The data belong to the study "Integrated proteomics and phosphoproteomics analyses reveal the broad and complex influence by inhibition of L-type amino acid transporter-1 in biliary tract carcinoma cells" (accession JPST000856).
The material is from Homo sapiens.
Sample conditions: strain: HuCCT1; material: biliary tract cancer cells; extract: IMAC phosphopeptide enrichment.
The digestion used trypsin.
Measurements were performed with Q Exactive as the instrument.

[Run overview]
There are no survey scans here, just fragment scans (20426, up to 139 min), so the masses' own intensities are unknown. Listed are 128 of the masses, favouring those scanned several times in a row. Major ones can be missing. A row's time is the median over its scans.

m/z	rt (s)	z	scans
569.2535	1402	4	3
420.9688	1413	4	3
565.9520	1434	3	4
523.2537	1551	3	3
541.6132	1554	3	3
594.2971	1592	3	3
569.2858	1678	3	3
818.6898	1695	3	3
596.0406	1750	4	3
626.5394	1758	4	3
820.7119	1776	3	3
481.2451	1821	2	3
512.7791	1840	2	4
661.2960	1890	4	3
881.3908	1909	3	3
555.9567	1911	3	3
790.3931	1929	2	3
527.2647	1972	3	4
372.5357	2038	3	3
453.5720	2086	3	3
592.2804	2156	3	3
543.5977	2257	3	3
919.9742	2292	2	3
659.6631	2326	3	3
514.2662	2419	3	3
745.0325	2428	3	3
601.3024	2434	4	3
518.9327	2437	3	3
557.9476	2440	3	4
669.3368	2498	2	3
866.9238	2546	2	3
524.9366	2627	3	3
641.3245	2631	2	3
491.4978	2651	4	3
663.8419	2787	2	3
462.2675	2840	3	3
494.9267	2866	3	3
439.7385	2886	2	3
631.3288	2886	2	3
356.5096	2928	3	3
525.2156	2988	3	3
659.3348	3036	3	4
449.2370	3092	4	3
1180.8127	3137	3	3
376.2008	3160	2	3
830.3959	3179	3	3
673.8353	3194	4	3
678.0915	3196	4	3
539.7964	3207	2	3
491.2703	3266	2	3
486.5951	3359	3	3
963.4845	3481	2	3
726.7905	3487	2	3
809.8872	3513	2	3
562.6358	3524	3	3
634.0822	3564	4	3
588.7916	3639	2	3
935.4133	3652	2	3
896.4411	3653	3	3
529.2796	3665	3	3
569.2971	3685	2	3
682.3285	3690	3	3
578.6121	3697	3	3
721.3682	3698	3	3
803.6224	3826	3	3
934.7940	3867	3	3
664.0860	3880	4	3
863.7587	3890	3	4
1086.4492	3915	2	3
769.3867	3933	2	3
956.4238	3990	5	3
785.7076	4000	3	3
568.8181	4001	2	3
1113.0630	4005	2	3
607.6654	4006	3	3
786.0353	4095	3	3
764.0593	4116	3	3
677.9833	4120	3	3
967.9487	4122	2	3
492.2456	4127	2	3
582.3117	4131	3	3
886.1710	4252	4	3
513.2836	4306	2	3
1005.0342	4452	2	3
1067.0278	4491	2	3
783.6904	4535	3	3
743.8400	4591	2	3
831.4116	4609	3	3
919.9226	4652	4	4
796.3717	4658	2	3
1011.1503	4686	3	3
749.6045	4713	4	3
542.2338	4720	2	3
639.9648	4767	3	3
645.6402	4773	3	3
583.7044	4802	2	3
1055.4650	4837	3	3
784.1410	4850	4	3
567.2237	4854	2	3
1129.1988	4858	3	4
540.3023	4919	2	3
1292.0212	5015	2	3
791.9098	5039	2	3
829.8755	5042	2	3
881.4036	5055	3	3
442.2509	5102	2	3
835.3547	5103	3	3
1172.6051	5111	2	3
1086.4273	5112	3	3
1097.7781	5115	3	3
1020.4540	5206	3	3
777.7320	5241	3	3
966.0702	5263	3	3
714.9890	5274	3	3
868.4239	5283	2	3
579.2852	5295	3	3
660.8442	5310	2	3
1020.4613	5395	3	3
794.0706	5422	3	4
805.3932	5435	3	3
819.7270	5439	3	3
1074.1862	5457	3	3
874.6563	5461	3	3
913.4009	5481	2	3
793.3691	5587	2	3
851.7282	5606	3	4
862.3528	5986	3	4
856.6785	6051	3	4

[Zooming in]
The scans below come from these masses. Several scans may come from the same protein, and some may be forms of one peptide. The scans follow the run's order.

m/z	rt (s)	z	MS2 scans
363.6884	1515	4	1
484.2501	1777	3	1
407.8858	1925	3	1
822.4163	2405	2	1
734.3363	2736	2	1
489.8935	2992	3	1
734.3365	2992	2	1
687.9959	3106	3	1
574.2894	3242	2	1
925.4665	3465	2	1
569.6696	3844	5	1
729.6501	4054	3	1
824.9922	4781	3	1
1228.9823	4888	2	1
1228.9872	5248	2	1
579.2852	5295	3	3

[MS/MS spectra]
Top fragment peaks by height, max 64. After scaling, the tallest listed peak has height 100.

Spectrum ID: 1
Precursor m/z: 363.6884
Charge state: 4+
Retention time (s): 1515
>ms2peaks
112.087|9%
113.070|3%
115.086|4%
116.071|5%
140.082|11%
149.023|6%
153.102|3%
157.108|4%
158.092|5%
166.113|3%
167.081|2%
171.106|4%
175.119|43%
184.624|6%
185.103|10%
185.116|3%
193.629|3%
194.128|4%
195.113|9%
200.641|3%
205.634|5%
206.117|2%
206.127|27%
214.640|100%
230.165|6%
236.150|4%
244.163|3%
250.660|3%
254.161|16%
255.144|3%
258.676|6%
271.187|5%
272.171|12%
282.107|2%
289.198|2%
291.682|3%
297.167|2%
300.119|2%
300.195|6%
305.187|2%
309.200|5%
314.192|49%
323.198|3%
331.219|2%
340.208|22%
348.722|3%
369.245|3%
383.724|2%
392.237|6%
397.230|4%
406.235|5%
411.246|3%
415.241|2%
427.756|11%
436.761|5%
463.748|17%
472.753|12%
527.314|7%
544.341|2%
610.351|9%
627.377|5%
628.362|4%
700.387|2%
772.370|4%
Proposed sequence: [+229.1629]-RTGTPS[+79.9663]DPRR
Estimated confidence: possible
Next best: [+229.1629]-RTGT[+79.9663]PSDPRR, possible
From: Catenin delta-1 (CTNND1, O60716)
Assigned peaks (best match): [(112.087, "imm. R-NH3"), (157.108, "y(1)-H2O"), (158.092, "y(1)-NH3"), (166.113, "y(2)++"), (175.119, "y(1)"), (206.127, "y(3)-NH3++"), (214.640, "y(3)++"), (244.163, "b(2)++"), (254.161, "internal PR"), (314.192, "y(2)-NH3"), (323.198, "b(4)++"), (331.219, "y(2)"), (406.235, "b(6)-H3PO4++"), (411.246, "y(3)-NH3"), (463.748, "b(7)-H3PO4++"), (527.314, "b(3)-NH3"), (544.341, "b(3)"), (627.377, "b(4)-H2O"), (628.362, "b(4)-NH3")]

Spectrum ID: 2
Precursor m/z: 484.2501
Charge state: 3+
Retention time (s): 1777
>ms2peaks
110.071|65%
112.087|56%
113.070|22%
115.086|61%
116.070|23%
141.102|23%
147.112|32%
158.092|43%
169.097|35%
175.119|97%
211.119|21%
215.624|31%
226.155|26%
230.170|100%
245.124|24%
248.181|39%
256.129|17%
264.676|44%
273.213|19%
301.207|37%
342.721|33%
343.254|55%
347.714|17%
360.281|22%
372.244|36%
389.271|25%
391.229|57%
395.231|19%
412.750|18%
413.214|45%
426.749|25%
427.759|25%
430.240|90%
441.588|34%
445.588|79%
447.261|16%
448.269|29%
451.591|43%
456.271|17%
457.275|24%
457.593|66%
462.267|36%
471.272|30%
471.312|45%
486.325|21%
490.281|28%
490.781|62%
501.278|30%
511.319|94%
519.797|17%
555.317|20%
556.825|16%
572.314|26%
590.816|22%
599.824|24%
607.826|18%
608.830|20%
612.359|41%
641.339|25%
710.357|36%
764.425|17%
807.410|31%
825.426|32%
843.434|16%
Proposed sequence: [+229.1629]-AARPSS[+79.9663]AAPASR
Estimated confidence: likely
Next best: [+229.1629]-AARPS[+79.9663]SAAPASR, unlikely
From: Coiled-coil domain-containing protein 120 (CCDC120, Q96HB5)
Assigned peaks (best match): [(112.087, "imm. R-NH3"), (158.092, "y(1)-NH3"), (175.119, "y(1)"), (215.624, "y(4)++"), (230.170, "cleaved tag"), (245.124, "y(2)-NH3"), (256.129, "internal PAS"), (264.676, "b(3)++"), (273.213, "a(1)"), (301.207, "b(1)"), (347.714, "b(5)-H2O++"), (372.244, "b(2)"), (391.229, "b(6)-H3PO4++"), (413.214, "y(4)-NH3"), (426.749, "b(7)-H3PO4++"), (430.240, "y(4)"), (451.591, "parent-H3PO4+++"), (462.267, "b(8)-H3PO4++"), (501.278, "y(5)"), (511.319, "b(3)-NH3"), (572.314, "y(6)"), (641.339, "y(7)-H3PO4"), (825.426, "y(9)-H3PO4")]

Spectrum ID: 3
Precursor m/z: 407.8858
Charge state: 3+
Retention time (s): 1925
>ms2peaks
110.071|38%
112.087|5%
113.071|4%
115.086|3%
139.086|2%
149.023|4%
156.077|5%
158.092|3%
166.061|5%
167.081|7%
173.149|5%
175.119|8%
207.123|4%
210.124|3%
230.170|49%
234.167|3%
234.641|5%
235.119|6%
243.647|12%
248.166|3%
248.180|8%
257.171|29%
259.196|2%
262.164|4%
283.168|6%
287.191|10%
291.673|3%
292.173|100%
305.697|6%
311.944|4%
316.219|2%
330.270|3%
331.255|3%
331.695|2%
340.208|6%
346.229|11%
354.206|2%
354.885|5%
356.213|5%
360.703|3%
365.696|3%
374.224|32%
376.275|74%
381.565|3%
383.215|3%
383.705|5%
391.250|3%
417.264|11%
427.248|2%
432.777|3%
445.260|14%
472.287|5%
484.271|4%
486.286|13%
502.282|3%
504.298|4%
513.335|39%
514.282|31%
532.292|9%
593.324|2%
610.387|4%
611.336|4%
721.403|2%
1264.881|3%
Proposed sequence: [+229.1629]-GSAS[+79.9663]PHK[+229.1629]
Estimated confidence: confident
Next best: none
From: CXXC-type zinc finger protein 1 (CXXC1, Q9P0U4)
Assigned peaks: [(110.071, "imm. H"), (207.123, "internal PH-CO"), (230.170, "cleaved tag"), (235.119, "internal PH"), (257.171, "y(2)++"), (259.196, "a(1)"), (287.191, "b(1)"), (305.697, "y(3)++"), (340.208, "y(4)-H3PO4++"), (346.229, "a(2)"), (356.213, "b(2)-H2O"), (374.224, "b(2)"), (376.275, "y(1)"), (417.264, "a(3)"), (427.248, "b(3)-H2O"), (445.260, "b(3)"), (513.335, "y(2)"), (514.282, "b(4)-H3PO4"), (610.387, "y(3)"), (611.336, "b(5)-H3PO4")]

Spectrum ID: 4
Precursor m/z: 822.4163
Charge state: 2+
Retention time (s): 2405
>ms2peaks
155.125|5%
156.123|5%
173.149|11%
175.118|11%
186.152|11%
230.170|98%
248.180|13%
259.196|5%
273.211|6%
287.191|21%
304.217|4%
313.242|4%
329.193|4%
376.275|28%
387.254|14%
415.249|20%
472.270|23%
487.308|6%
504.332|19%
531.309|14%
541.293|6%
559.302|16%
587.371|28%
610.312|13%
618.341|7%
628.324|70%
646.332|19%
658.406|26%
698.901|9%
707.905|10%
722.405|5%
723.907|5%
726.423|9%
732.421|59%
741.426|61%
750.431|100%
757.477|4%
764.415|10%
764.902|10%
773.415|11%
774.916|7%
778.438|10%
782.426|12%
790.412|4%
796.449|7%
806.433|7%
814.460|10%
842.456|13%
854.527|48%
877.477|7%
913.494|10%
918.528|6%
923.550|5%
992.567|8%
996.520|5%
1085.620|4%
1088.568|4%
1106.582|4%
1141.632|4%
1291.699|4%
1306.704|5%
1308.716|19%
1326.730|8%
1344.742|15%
Proposed sequence: [+229.1629]-GQGSS[+79.9663]PVAM[+15.9949]QK[+229.1629]
Estimated confidence: confident
Next best: none
From: Vinculin (VCL, P18206)
Assigned peaks: [(230.170, "cleaved tag"), (259.196, "a(1)"), (287.191, "b(1)"), (376.275, "y(1)"), (387.254, "a(2)"), (415.249, "b(2)"), (472.270, "b(3)"), (487.308, "y(2)-NH3"), (504.332, "y(2)"), (531.309, "a(4)"), (541.293, "b(4)-H2O"), (559.302, "b(4)"), (587.371, "y(3)-CH4SO"), (628.324, "b(5)-H3PO4"), (658.406, "y(4)-CH4SO"), (722.405, "y(4)"), (757.477, "y(5)-CH4SO"), (790.412, "parent-CH4SO++"), (854.527, "y(6)-CH4SO"), (918.528, "y(6)")]

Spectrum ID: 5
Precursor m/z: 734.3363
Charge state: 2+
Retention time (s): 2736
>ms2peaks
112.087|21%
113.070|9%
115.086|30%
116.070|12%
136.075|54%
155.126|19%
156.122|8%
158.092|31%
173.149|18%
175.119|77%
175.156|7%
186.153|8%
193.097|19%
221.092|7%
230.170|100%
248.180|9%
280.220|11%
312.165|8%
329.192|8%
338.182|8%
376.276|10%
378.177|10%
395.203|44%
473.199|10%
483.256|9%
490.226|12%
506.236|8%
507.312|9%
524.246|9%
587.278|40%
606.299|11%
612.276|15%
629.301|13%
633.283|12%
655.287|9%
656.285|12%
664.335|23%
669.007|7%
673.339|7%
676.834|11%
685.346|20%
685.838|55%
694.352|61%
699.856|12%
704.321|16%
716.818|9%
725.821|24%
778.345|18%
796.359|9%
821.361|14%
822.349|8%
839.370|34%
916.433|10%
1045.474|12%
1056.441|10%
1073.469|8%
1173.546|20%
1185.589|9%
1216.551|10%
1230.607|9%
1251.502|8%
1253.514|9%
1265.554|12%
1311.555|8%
Proposed sequence: [+229.1629]-Y[+79.9663]RPSMEGYR
Estimated confidence: confident
Next best: none
From: Catenin delta-1 (CTNND1, O60716)
Assigned peaks: [(112.087, "imm. R-NH3"), (136.075, "imm. Y"), (158.092, "y(1)-NH3"), (175.119, "y(1)"), (230.170, "cleaved tag"), (338.182, "y(2)"), (378.177, "y(3)-NH3"), (395.203, "y(3)"), (473.199, "b(1)"), (506.236, "y(4)-H2O"), (524.246, "y(4)"), (612.276, "b(2)-NH3"), (629.301, "b(2)"), (655.287, "y(5)"), (685.346, "parent-H3PO4++"), (725.821, "parent-NH3++"), (796.359, "b(4)-NH3"), (821.361, "y(7)-H2O"), (822.349, "y(7)-NH3"), (839.370, "y(7)"), (1045.474, "a(6)"), (1056.441, "b(6)-NH3"), (1073.469, "b(6)")]

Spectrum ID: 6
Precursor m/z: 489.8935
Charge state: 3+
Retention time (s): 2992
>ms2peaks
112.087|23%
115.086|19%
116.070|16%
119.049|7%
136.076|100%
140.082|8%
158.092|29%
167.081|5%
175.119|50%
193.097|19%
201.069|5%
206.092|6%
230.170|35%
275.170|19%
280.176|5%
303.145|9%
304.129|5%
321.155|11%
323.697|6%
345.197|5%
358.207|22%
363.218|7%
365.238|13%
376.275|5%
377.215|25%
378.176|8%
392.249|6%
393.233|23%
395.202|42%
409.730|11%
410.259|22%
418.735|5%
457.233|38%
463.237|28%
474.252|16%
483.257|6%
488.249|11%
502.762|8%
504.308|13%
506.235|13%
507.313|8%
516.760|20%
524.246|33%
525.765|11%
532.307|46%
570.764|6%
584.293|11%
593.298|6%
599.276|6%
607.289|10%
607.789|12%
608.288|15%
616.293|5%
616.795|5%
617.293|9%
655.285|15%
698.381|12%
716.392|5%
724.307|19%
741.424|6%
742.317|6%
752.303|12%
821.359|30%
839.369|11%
The same neutral mass as scan 5, in a different charge state, but 4 min later. A modification may sit on another residue here, which would move the fragments between the two sites. Recurring here: that scan's y(1), y(3), y(4) and y(5).
Proposed sequence: [+229.1629]-YRPS[+79.9663]MEGYR
Estimated confidence: confident
Next best: none
From: Catenin delta-1 (CTNND1, O60716)
Assigned peaks: [(112.087, "imm. R-NH3"), (136.076, "imm. Y"), (158.092, "y(1)-NH3"), (175.119, "y(1)"), (230.170, "cleaved tag"), (275.170, "b(2)++"), (321.155, "y(2)-NH3"), (323.697, "b(3)++"), (358.207, "b(4)-H3PO4++"), (365.238, "a(1)"), (378.176, "y(3)-NH3"), (393.233, "b(1)"), (395.202, "y(3)"), (457.233, "parent-H3PO4+++"), (488.249, "b(6)-H3PO4++"), (506.235, "y(4)-H2O"), (516.760, "b(7)-H3PO4++"), (524.246, "y(4)"), (532.307, "b(2)-NH3"), (655.285, "y(5)"), (724.307, "y(6)-H3PO4"), (821.359, "y(7)-H3PO4")]

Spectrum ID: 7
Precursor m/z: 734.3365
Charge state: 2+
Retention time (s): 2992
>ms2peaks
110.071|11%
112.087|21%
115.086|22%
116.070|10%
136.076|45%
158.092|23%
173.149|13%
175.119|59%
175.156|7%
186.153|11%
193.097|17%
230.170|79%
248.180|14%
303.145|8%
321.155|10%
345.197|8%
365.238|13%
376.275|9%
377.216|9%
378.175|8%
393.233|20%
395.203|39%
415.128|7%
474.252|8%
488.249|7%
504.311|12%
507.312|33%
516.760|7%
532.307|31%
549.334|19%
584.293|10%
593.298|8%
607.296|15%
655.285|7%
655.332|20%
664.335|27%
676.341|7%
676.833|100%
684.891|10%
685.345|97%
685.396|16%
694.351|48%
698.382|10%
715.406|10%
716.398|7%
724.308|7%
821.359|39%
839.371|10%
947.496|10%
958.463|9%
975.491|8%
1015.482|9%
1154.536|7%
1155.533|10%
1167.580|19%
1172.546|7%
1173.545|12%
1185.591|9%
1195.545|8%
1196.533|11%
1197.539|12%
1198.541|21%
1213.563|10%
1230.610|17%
The same neutral mass as scan 6, in a different charge state and at about the same time. Recurring here: scan 6's b(1), y(1), y(3) and y(5).
Proposed sequence: [+229.1629]-YRPS[+79.9663]MEGYR
Estimated confidence: confident
Next best: none
From: Catenin delta-1 (CTNND1, O60716)
Assigned peaks: [(112.087, "imm. R-NH3"), (136.076, "imm. Y"), (158.092, "y(1)-NH3"), (175.119, "y(1)"), (230.170, "cleaved tag"), (321.155, "y(2)-NH3"), (365.238, "a(1)"), (378.175, "y(3)-NH3"), (393.233, "b(1)"), (395.203, "y(3)"), (488.249, "b(6)-H3PO4++"), (516.760, "b(7)-H3PO4++"), (532.307, "b(2)-NH3"), (549.334, "b(2)"), (655.285, "y(5)"), (685.345, "parent-H3PO4++"), (715.406, "b(4)-H3PO4"), (724.308, "y(6)-H3PO4"), (821.359, "y(7)-H3PO4"), (975.491, "b(6)-H3PO4")]

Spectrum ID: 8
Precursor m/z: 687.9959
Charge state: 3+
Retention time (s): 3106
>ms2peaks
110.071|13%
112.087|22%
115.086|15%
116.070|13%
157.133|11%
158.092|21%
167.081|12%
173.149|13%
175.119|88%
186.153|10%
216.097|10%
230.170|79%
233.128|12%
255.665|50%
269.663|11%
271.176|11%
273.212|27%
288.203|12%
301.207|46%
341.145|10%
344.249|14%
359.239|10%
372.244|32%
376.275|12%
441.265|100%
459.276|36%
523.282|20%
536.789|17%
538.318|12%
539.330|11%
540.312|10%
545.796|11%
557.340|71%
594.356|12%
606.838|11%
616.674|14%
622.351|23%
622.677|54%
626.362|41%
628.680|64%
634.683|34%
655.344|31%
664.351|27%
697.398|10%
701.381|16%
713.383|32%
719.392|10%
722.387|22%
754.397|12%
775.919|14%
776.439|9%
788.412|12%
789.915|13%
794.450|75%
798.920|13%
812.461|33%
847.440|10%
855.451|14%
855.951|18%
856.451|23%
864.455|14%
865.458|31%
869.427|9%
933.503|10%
Proposed sequence: [+229.1629]-AASPYS[+79.9663]QRPAS[+79.9663]PTAIR
Estimated confidence: possible
Next best: [+229.1629]-AAS[+79.9663]PYSQRPAS[+79.9663]PTAIR, possible
From: Plakophilin-4 (PKP4, Q99569)
Assigned peaks (best match): [(112.087, "imm. R-NH3"), (158.092, "y(1)-NH3"), (175.119, "y(1)"), (230.170, "cleaved tag"), (271.176, "y(2)-NH3"), (273.212, "a(1)"), (288.203, "y(2)"), (301.207, "b(1)"), (344.249, "a(2)"), (359.239, "y(3)"), (372.244, "b(2)"), (441.265, "b(3)-H2O"), (459.276, "b(3)"), (536.789, "b(8)-H3PO4++"), (538.318, "b(4)-H2O"), (539.330, "y(5)-H2O"), (540.312, "y(5)-NH3"), (557.340, "y(5)"), (626.362, "y(6)-H3PO4"), (697.398, "y(7)-H3PO4"), (701.381, "b(5)-H2O"), (719.392, "b(5)"), (788.412, "b(6)-H3PO4"), (794.450, "y(8)-H3PO4")]

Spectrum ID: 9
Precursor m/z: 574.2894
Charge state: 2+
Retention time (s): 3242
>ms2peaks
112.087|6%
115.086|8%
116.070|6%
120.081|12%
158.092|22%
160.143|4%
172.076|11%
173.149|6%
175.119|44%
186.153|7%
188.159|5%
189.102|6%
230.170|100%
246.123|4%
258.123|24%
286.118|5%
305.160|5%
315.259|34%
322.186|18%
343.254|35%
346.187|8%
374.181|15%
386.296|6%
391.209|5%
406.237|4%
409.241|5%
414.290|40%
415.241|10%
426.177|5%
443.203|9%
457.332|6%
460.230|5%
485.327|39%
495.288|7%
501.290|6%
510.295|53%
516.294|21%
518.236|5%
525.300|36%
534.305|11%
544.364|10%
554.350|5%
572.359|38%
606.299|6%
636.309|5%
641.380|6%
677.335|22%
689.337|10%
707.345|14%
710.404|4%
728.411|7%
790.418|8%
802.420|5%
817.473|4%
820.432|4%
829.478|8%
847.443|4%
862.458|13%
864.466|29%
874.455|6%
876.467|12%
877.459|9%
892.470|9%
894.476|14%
Proposed sequence: [+229.1629]-IAASSS[+79.9663]FR
Estimated confidence: probable
Next best: [+229.1629]-IAASS[+79.9663]SFR, unlikely
From: Endophilin-A2 (SH3GL1, Q99961)
Assigned peaks (best match): [(112.087, "imm. R-NH3"), (120.081, "imm. F"), (158.092, "y(1)-NH3"), (175.119, "y(1)"), (230.170, "cleaved tag"), (305.160, "y(2)-NH3"), (315.259, "a(1)"), (322.186, "y(2)"), (343.254, "b(1)"), (386.296, "a(2)"), (391.209, "y(3)-H3PO4"), (414.290, "b(2)"), (457.332, "a(3)"), (485.327, "b(3)"), (525.300, "parent-H3PO4++"), (544.364, "a(4)"), (554.350, "b(4)-H2O"), (572.359, "b(4)"), (636.309, "y(6)-H3PO4"), (641.380, "b(5)-H2O"), (707.345, "y(7)-H3PO4"), (728.411, "b(6)-H3PO4")]

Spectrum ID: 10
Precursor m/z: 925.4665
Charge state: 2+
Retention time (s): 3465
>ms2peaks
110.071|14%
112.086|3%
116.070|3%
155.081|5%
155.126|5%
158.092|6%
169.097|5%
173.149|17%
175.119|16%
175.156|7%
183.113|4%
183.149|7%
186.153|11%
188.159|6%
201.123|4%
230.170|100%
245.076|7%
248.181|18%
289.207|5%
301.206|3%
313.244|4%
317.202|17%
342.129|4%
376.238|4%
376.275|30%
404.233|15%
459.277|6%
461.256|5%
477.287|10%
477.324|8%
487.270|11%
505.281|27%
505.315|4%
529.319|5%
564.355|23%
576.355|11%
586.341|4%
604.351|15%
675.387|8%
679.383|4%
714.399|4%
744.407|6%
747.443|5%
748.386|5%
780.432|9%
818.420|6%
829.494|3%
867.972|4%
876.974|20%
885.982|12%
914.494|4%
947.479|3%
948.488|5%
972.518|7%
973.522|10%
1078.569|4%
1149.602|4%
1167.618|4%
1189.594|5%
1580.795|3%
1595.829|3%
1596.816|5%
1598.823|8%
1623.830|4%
Proposed sequence: [+229.1629]-SSTVAS[+79.9663]LDTDSTK[+229.1629]
Estimated confidence: confident
Next best: none
From: Integrin beta-1-binding protein 1 (ITGB1BP1, O14713)
Assigned peaks: [(230.170, "cleaved tag"), (289.207, "a(1)"), (317.202, "b(1)"), (376.238, "a(2)"), (376.275, "y(1)"), (404.233, "b(2)"), (477.287, "a(3)"), (477.324, "y(2)"), (487.270, "b(3)-H2O"), (505.281, "b(3)"), (564.355, "y(3)"), (576.355, "a(4)"), (586.341, "b(4)-H2O"), (604.351, "b(4)"), (675.387, "b(5)"), (679.383, "y(4)"), (744.407, "b(6)-H3PO4"), (780.432, "y(5)"), (972.518, "b(8)-H3PO4")]

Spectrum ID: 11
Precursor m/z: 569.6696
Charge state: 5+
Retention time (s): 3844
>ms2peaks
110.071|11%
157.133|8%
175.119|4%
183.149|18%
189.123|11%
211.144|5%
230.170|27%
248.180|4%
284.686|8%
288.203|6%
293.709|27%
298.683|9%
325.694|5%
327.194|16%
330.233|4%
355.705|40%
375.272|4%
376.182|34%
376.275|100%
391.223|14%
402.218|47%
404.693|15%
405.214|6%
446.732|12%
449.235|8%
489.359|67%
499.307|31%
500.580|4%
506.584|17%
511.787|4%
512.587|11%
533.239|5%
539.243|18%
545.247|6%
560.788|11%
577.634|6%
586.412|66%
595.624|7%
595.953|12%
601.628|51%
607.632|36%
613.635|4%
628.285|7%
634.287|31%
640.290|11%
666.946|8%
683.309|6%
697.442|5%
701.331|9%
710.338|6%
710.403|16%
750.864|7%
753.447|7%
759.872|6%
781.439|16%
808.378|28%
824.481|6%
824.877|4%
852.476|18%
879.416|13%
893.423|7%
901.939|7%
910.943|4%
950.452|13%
Proposed sequence: [+229.1629]-GDHNRT[+79.9663]LDRS[+79.9663]GDLGDMEPLK[+229.1629]
Estimated confidence: confident
Next best: none
From: Catenin delta-1 (CTNND1, O60716)
Assigned peaks: [(110.071, "imm. H"), (230.170, "cleaved tag"), (293.709, "y(3)++"), (376.275, "y(1)"), (402.218, "b(2)"), (405.214, "b(5)++"), (446.732, "b(6)-H3PO4++"), (489.359, "y(2)"), (560.788, "b(8)-H3PO4++"), (586.412, "y(3)"), (666.946, "b(15)+++"), (697.442, "y(4)-H2O")]

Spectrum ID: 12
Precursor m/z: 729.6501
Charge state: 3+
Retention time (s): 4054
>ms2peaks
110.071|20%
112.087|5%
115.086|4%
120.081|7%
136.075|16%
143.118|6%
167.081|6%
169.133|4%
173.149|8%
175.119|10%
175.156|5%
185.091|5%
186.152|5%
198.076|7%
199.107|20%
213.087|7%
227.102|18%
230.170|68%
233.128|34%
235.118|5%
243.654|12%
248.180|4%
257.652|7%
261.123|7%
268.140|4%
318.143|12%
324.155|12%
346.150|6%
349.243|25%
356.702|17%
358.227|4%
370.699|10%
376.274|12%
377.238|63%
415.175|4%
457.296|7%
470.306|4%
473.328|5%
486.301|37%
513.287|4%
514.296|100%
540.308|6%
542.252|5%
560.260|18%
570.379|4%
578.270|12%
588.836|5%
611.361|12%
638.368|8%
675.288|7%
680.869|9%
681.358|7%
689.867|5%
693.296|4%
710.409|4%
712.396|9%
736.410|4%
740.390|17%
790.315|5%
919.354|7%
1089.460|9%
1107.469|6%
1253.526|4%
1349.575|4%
Proposed sequence: [+229.1629]-FHPEPYGLEDDQRS[+79.9663]MG
Estimated confidence: likely
Next best: [+229.1629]-FHPEPY[+79.9663]GLEDDQRSMG, unlikely
From: Catenin delta-1 (CTNND1, O60716)
Assigned peaks (best match): [(110.071, "imm. H"), (112.087, "imm. R-NH3"), (120.081, "imm. F"), (136.075, "imm. Y"), (199.107, "internal PE-CO"), (227.102, "internal PE"), (230.170, "cleaved tag"), (233.128, "internal PY-CO"), (235.118, "internal HP"), (257.652, "b(2)++"), (261.123, "internal PY"), (318.143, "internal PYG"), (324.155, "internal PEP"), (349.243, "a(1)"), (370.699, "b(4)++"), (377.238, "b(1)"), (486.301, "a(2)"), (514.296, "b(2)"), (560.260, "y(5)-H3PO4"), (675.288, "y(6)-H3PO4"), (712.396, "a(4)"), (740.390, "b(4)"), (790.315, "y(7)-H3PO4"), (919.354, "y(8)-H3PO4"), (1089.460, "y(10)-H3PO4"), (1349.575, "y(12)-H3PO4")]

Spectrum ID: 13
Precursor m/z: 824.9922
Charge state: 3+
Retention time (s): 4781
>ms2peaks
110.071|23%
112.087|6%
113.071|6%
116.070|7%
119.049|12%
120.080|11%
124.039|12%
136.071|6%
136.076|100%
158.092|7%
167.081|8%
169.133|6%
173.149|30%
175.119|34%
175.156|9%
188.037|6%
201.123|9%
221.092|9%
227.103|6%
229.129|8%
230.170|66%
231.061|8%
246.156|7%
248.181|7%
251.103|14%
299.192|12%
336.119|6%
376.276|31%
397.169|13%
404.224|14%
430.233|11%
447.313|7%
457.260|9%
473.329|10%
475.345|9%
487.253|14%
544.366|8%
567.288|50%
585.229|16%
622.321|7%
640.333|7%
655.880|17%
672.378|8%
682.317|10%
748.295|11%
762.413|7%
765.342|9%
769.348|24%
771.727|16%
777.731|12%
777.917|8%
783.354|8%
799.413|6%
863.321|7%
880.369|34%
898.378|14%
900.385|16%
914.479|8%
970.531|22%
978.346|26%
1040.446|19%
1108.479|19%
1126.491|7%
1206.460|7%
Proposed sequence: [+229.1629]-S[+79.9663]MGYDDLDYGM[+15.9949]MSDYGTAR
Estimated confidence: probable
Next best: none
From: Catenin delta-1 (CTNND1, O60716)
Assigned peaks: [(112.087, "imm. R-NH3"), (136.076, "imm. Y"), (158.092, "y(1)-NH3"), (175.119, "y(1)"), (221.092, "internal GY"), (229.129, "y(2)-NH3"), (230.170, "cleaved tag"), (231.061, "internal DD"), (246.156, "y(2)"), (336.119, "internal GYD"), (397.169, "b(1)"), (404.224, "y(4)"), (430.233, "b(2)-H3PO4"), (487.253, "b(3)-H3PO4"), (567.288, "y(5)"), (585.229, "b(3)"), (682.317, "y(6)"), (748.295, "b(4)"), (765.342, "b(5)-H3PO4"), (769.348, "y(7)"), (863.321, "b(5)"), (880.369, "b(6)-H3PO4"), (900.385, "y(8)"), (978.346, "b(6)"), (1040.446, "y(10)-CH4SO"), (1108.479, "b(8)-H3PO4"), (1206.460, "b(8)")]

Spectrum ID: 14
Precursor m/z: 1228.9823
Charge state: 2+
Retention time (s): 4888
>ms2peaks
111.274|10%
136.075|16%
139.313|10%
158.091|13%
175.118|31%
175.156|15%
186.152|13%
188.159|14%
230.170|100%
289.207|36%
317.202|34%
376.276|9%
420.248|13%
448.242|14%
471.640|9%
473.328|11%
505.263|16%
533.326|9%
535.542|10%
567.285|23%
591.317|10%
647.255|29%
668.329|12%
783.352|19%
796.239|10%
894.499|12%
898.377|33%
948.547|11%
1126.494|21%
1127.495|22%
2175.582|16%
Proposed sequence: [+229.1629]-SMGYDDLDY[+79.9663]GMMSDYGTAR
Estimated confidence: possible
Next best: [+229.1629]-SMGYDDLDYGMMS[+79.9663]DYGTAR, unlikely; [+229.1629]-SMGYDDLDYGMMSDY[+79.9663]GTAR, unlikely; [+229.1629]-SMGYDDLDYGMMSDYGT[+79.9663]AR, unlikely
From: Catenin delta-1 (CTNND1, O60716)
Assigned peaks (best match): [(136.075, "imm. Y"), (158.091, "y(1)-NH3"), (175.118, "y(1)"), (230.170, "cleaved tag"), (289.207, "a(1)"), (317.202, "b(1)"), (420.248, "a(2)"), (448.242, "b(2)"), (505.263, "b(3)"), (567.285, "y(5)"), (668.329, "b(4)"), (783.352, "b(5)"), (898.377, "b(6)"), (1126.494, "b(8)"), (1127.495, "b(8) M+1")]

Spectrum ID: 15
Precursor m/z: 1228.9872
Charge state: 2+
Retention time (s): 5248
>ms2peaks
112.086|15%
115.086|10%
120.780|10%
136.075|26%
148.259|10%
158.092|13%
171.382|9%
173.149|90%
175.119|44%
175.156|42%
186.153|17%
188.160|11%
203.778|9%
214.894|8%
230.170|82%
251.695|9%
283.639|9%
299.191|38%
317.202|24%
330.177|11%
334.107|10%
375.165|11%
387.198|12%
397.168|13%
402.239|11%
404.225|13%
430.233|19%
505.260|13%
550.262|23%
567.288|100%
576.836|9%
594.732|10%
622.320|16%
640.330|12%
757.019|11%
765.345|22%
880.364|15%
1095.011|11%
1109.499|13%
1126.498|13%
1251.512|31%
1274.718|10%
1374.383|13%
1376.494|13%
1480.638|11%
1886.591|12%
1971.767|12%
Compared with scan 13, this peptide measures about 15.99 Da lighter. Shared peaks include that scan's b(1), y(1), y(4) and y(5).
Proposed sequence: [+229.1629]-S[+79.9663]MGYDDLDYGMMSDYGTAR
Estimated confidence: probable
Next best: none
From: Catenin delta-1 (CTNND1, O60716)
Assigned peaks: [(112.086, "imm. R-NH3"), (136.075, "imm. Y"), (158.092, "y(1)-NH3"), (175.119, "y(1)"), (230.170, "cleaved tag"), (330.177, "y(3)-NH3"), (334.107, "internal MSD"), (387.198, "y(4)-NH3"), (397.168, "b(1)"), (404.225, "y(4)"), (430.233, "b(2)-H3PO4"), (550.262, "y(5)-NH3"), (567.288, "y(5)"), (765.345, "b(5)-H3PO4"), (880.364, "b(6)-H3PO4"), (1251.512, "y(11)")]

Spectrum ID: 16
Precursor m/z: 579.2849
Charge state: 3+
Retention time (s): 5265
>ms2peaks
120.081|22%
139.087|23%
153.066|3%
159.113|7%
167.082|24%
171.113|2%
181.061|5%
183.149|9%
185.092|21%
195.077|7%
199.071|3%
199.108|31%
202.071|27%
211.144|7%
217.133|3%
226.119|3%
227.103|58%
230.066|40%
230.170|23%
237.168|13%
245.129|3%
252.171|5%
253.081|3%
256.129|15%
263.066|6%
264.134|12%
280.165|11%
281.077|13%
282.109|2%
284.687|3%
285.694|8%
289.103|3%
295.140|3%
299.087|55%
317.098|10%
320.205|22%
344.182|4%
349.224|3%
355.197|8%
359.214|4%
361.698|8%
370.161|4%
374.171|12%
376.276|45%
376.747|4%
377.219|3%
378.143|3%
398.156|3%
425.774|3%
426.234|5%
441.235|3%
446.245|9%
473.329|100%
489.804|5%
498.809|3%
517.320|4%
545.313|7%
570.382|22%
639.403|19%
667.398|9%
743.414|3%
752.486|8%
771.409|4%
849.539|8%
Proposed sequence: unknown

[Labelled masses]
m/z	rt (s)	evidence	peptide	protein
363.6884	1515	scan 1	[+229.1629]-RTGTPS[+79.9663]DPRR (site uncertain)	CTNND1
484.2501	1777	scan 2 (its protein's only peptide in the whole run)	[+229.1629]-AARPSS[+79.9663]AAPASR (site uncertain)	CCDC120 (rests on one peptide)
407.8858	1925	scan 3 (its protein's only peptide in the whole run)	[+229.1629]-GSAS[+79.9663]PHK[+229.1629]	CXXC1 (rests on one peptide)
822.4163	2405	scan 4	[+229.1629]-GQGSS[+79.9663]PVAM[+15.9949]QK[+229.1629]	VCL
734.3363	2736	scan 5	[+229.1629]-Y[+79.9663]RPSMEGYR	CTNND1
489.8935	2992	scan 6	[+229.1629]-YRPS[+79.9663]MEGYR	CTNND1
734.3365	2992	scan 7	[+229.1629]-YRPS[+79.9663]MEGYR	CTNND1
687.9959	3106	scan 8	[+229.1629]-AASPYS[+79.9663]QRPAS[+79.9663]PTAIR (site uncertain)	PKP4
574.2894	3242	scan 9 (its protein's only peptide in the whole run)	[+229.1629]-IAASSS[+79.9663]FR (site uncertain)	SH3GL1 (rests on one peptide)
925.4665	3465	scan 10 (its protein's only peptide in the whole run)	[+229.1629]-SSTVAS[+79.9663]LDTDSTK[+229.1629]	ITGB1BP1 (rests on one peptide)
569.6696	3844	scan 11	[+229.1629]-GDHNRT[+79.9663]LDRS[+79.9663]GDLGDMEPLK[+229.1629]	CTNND1
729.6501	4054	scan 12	[+229.1629]-FHPEPYGLEDDQRS[+79.9663]MG (site uncertain)	CTNND1
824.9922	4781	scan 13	[+229.1629]-S[+79.9663]MGYDDLDYGM[+15.9949]MSDYGTAR	CTNND1
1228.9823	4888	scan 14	[+229.1629]-SMGYDDLDY[+79.9663]GMMSDYGTAR (site uncertain)	CTNND1
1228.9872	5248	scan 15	[+229.1629]-S[+79.9663]MGYDDLDYGMMSDYGTAR	CTNND1
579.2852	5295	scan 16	unlabelled	-

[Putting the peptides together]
- Scans 1, 5, 6, 7, 11, 12, 13, 14 and 15: 5 peptides of Catenin delta-1 (CTNND1, O60716). These scans cover residues 241-249, 275-316 and 911-930 of its 968 residues.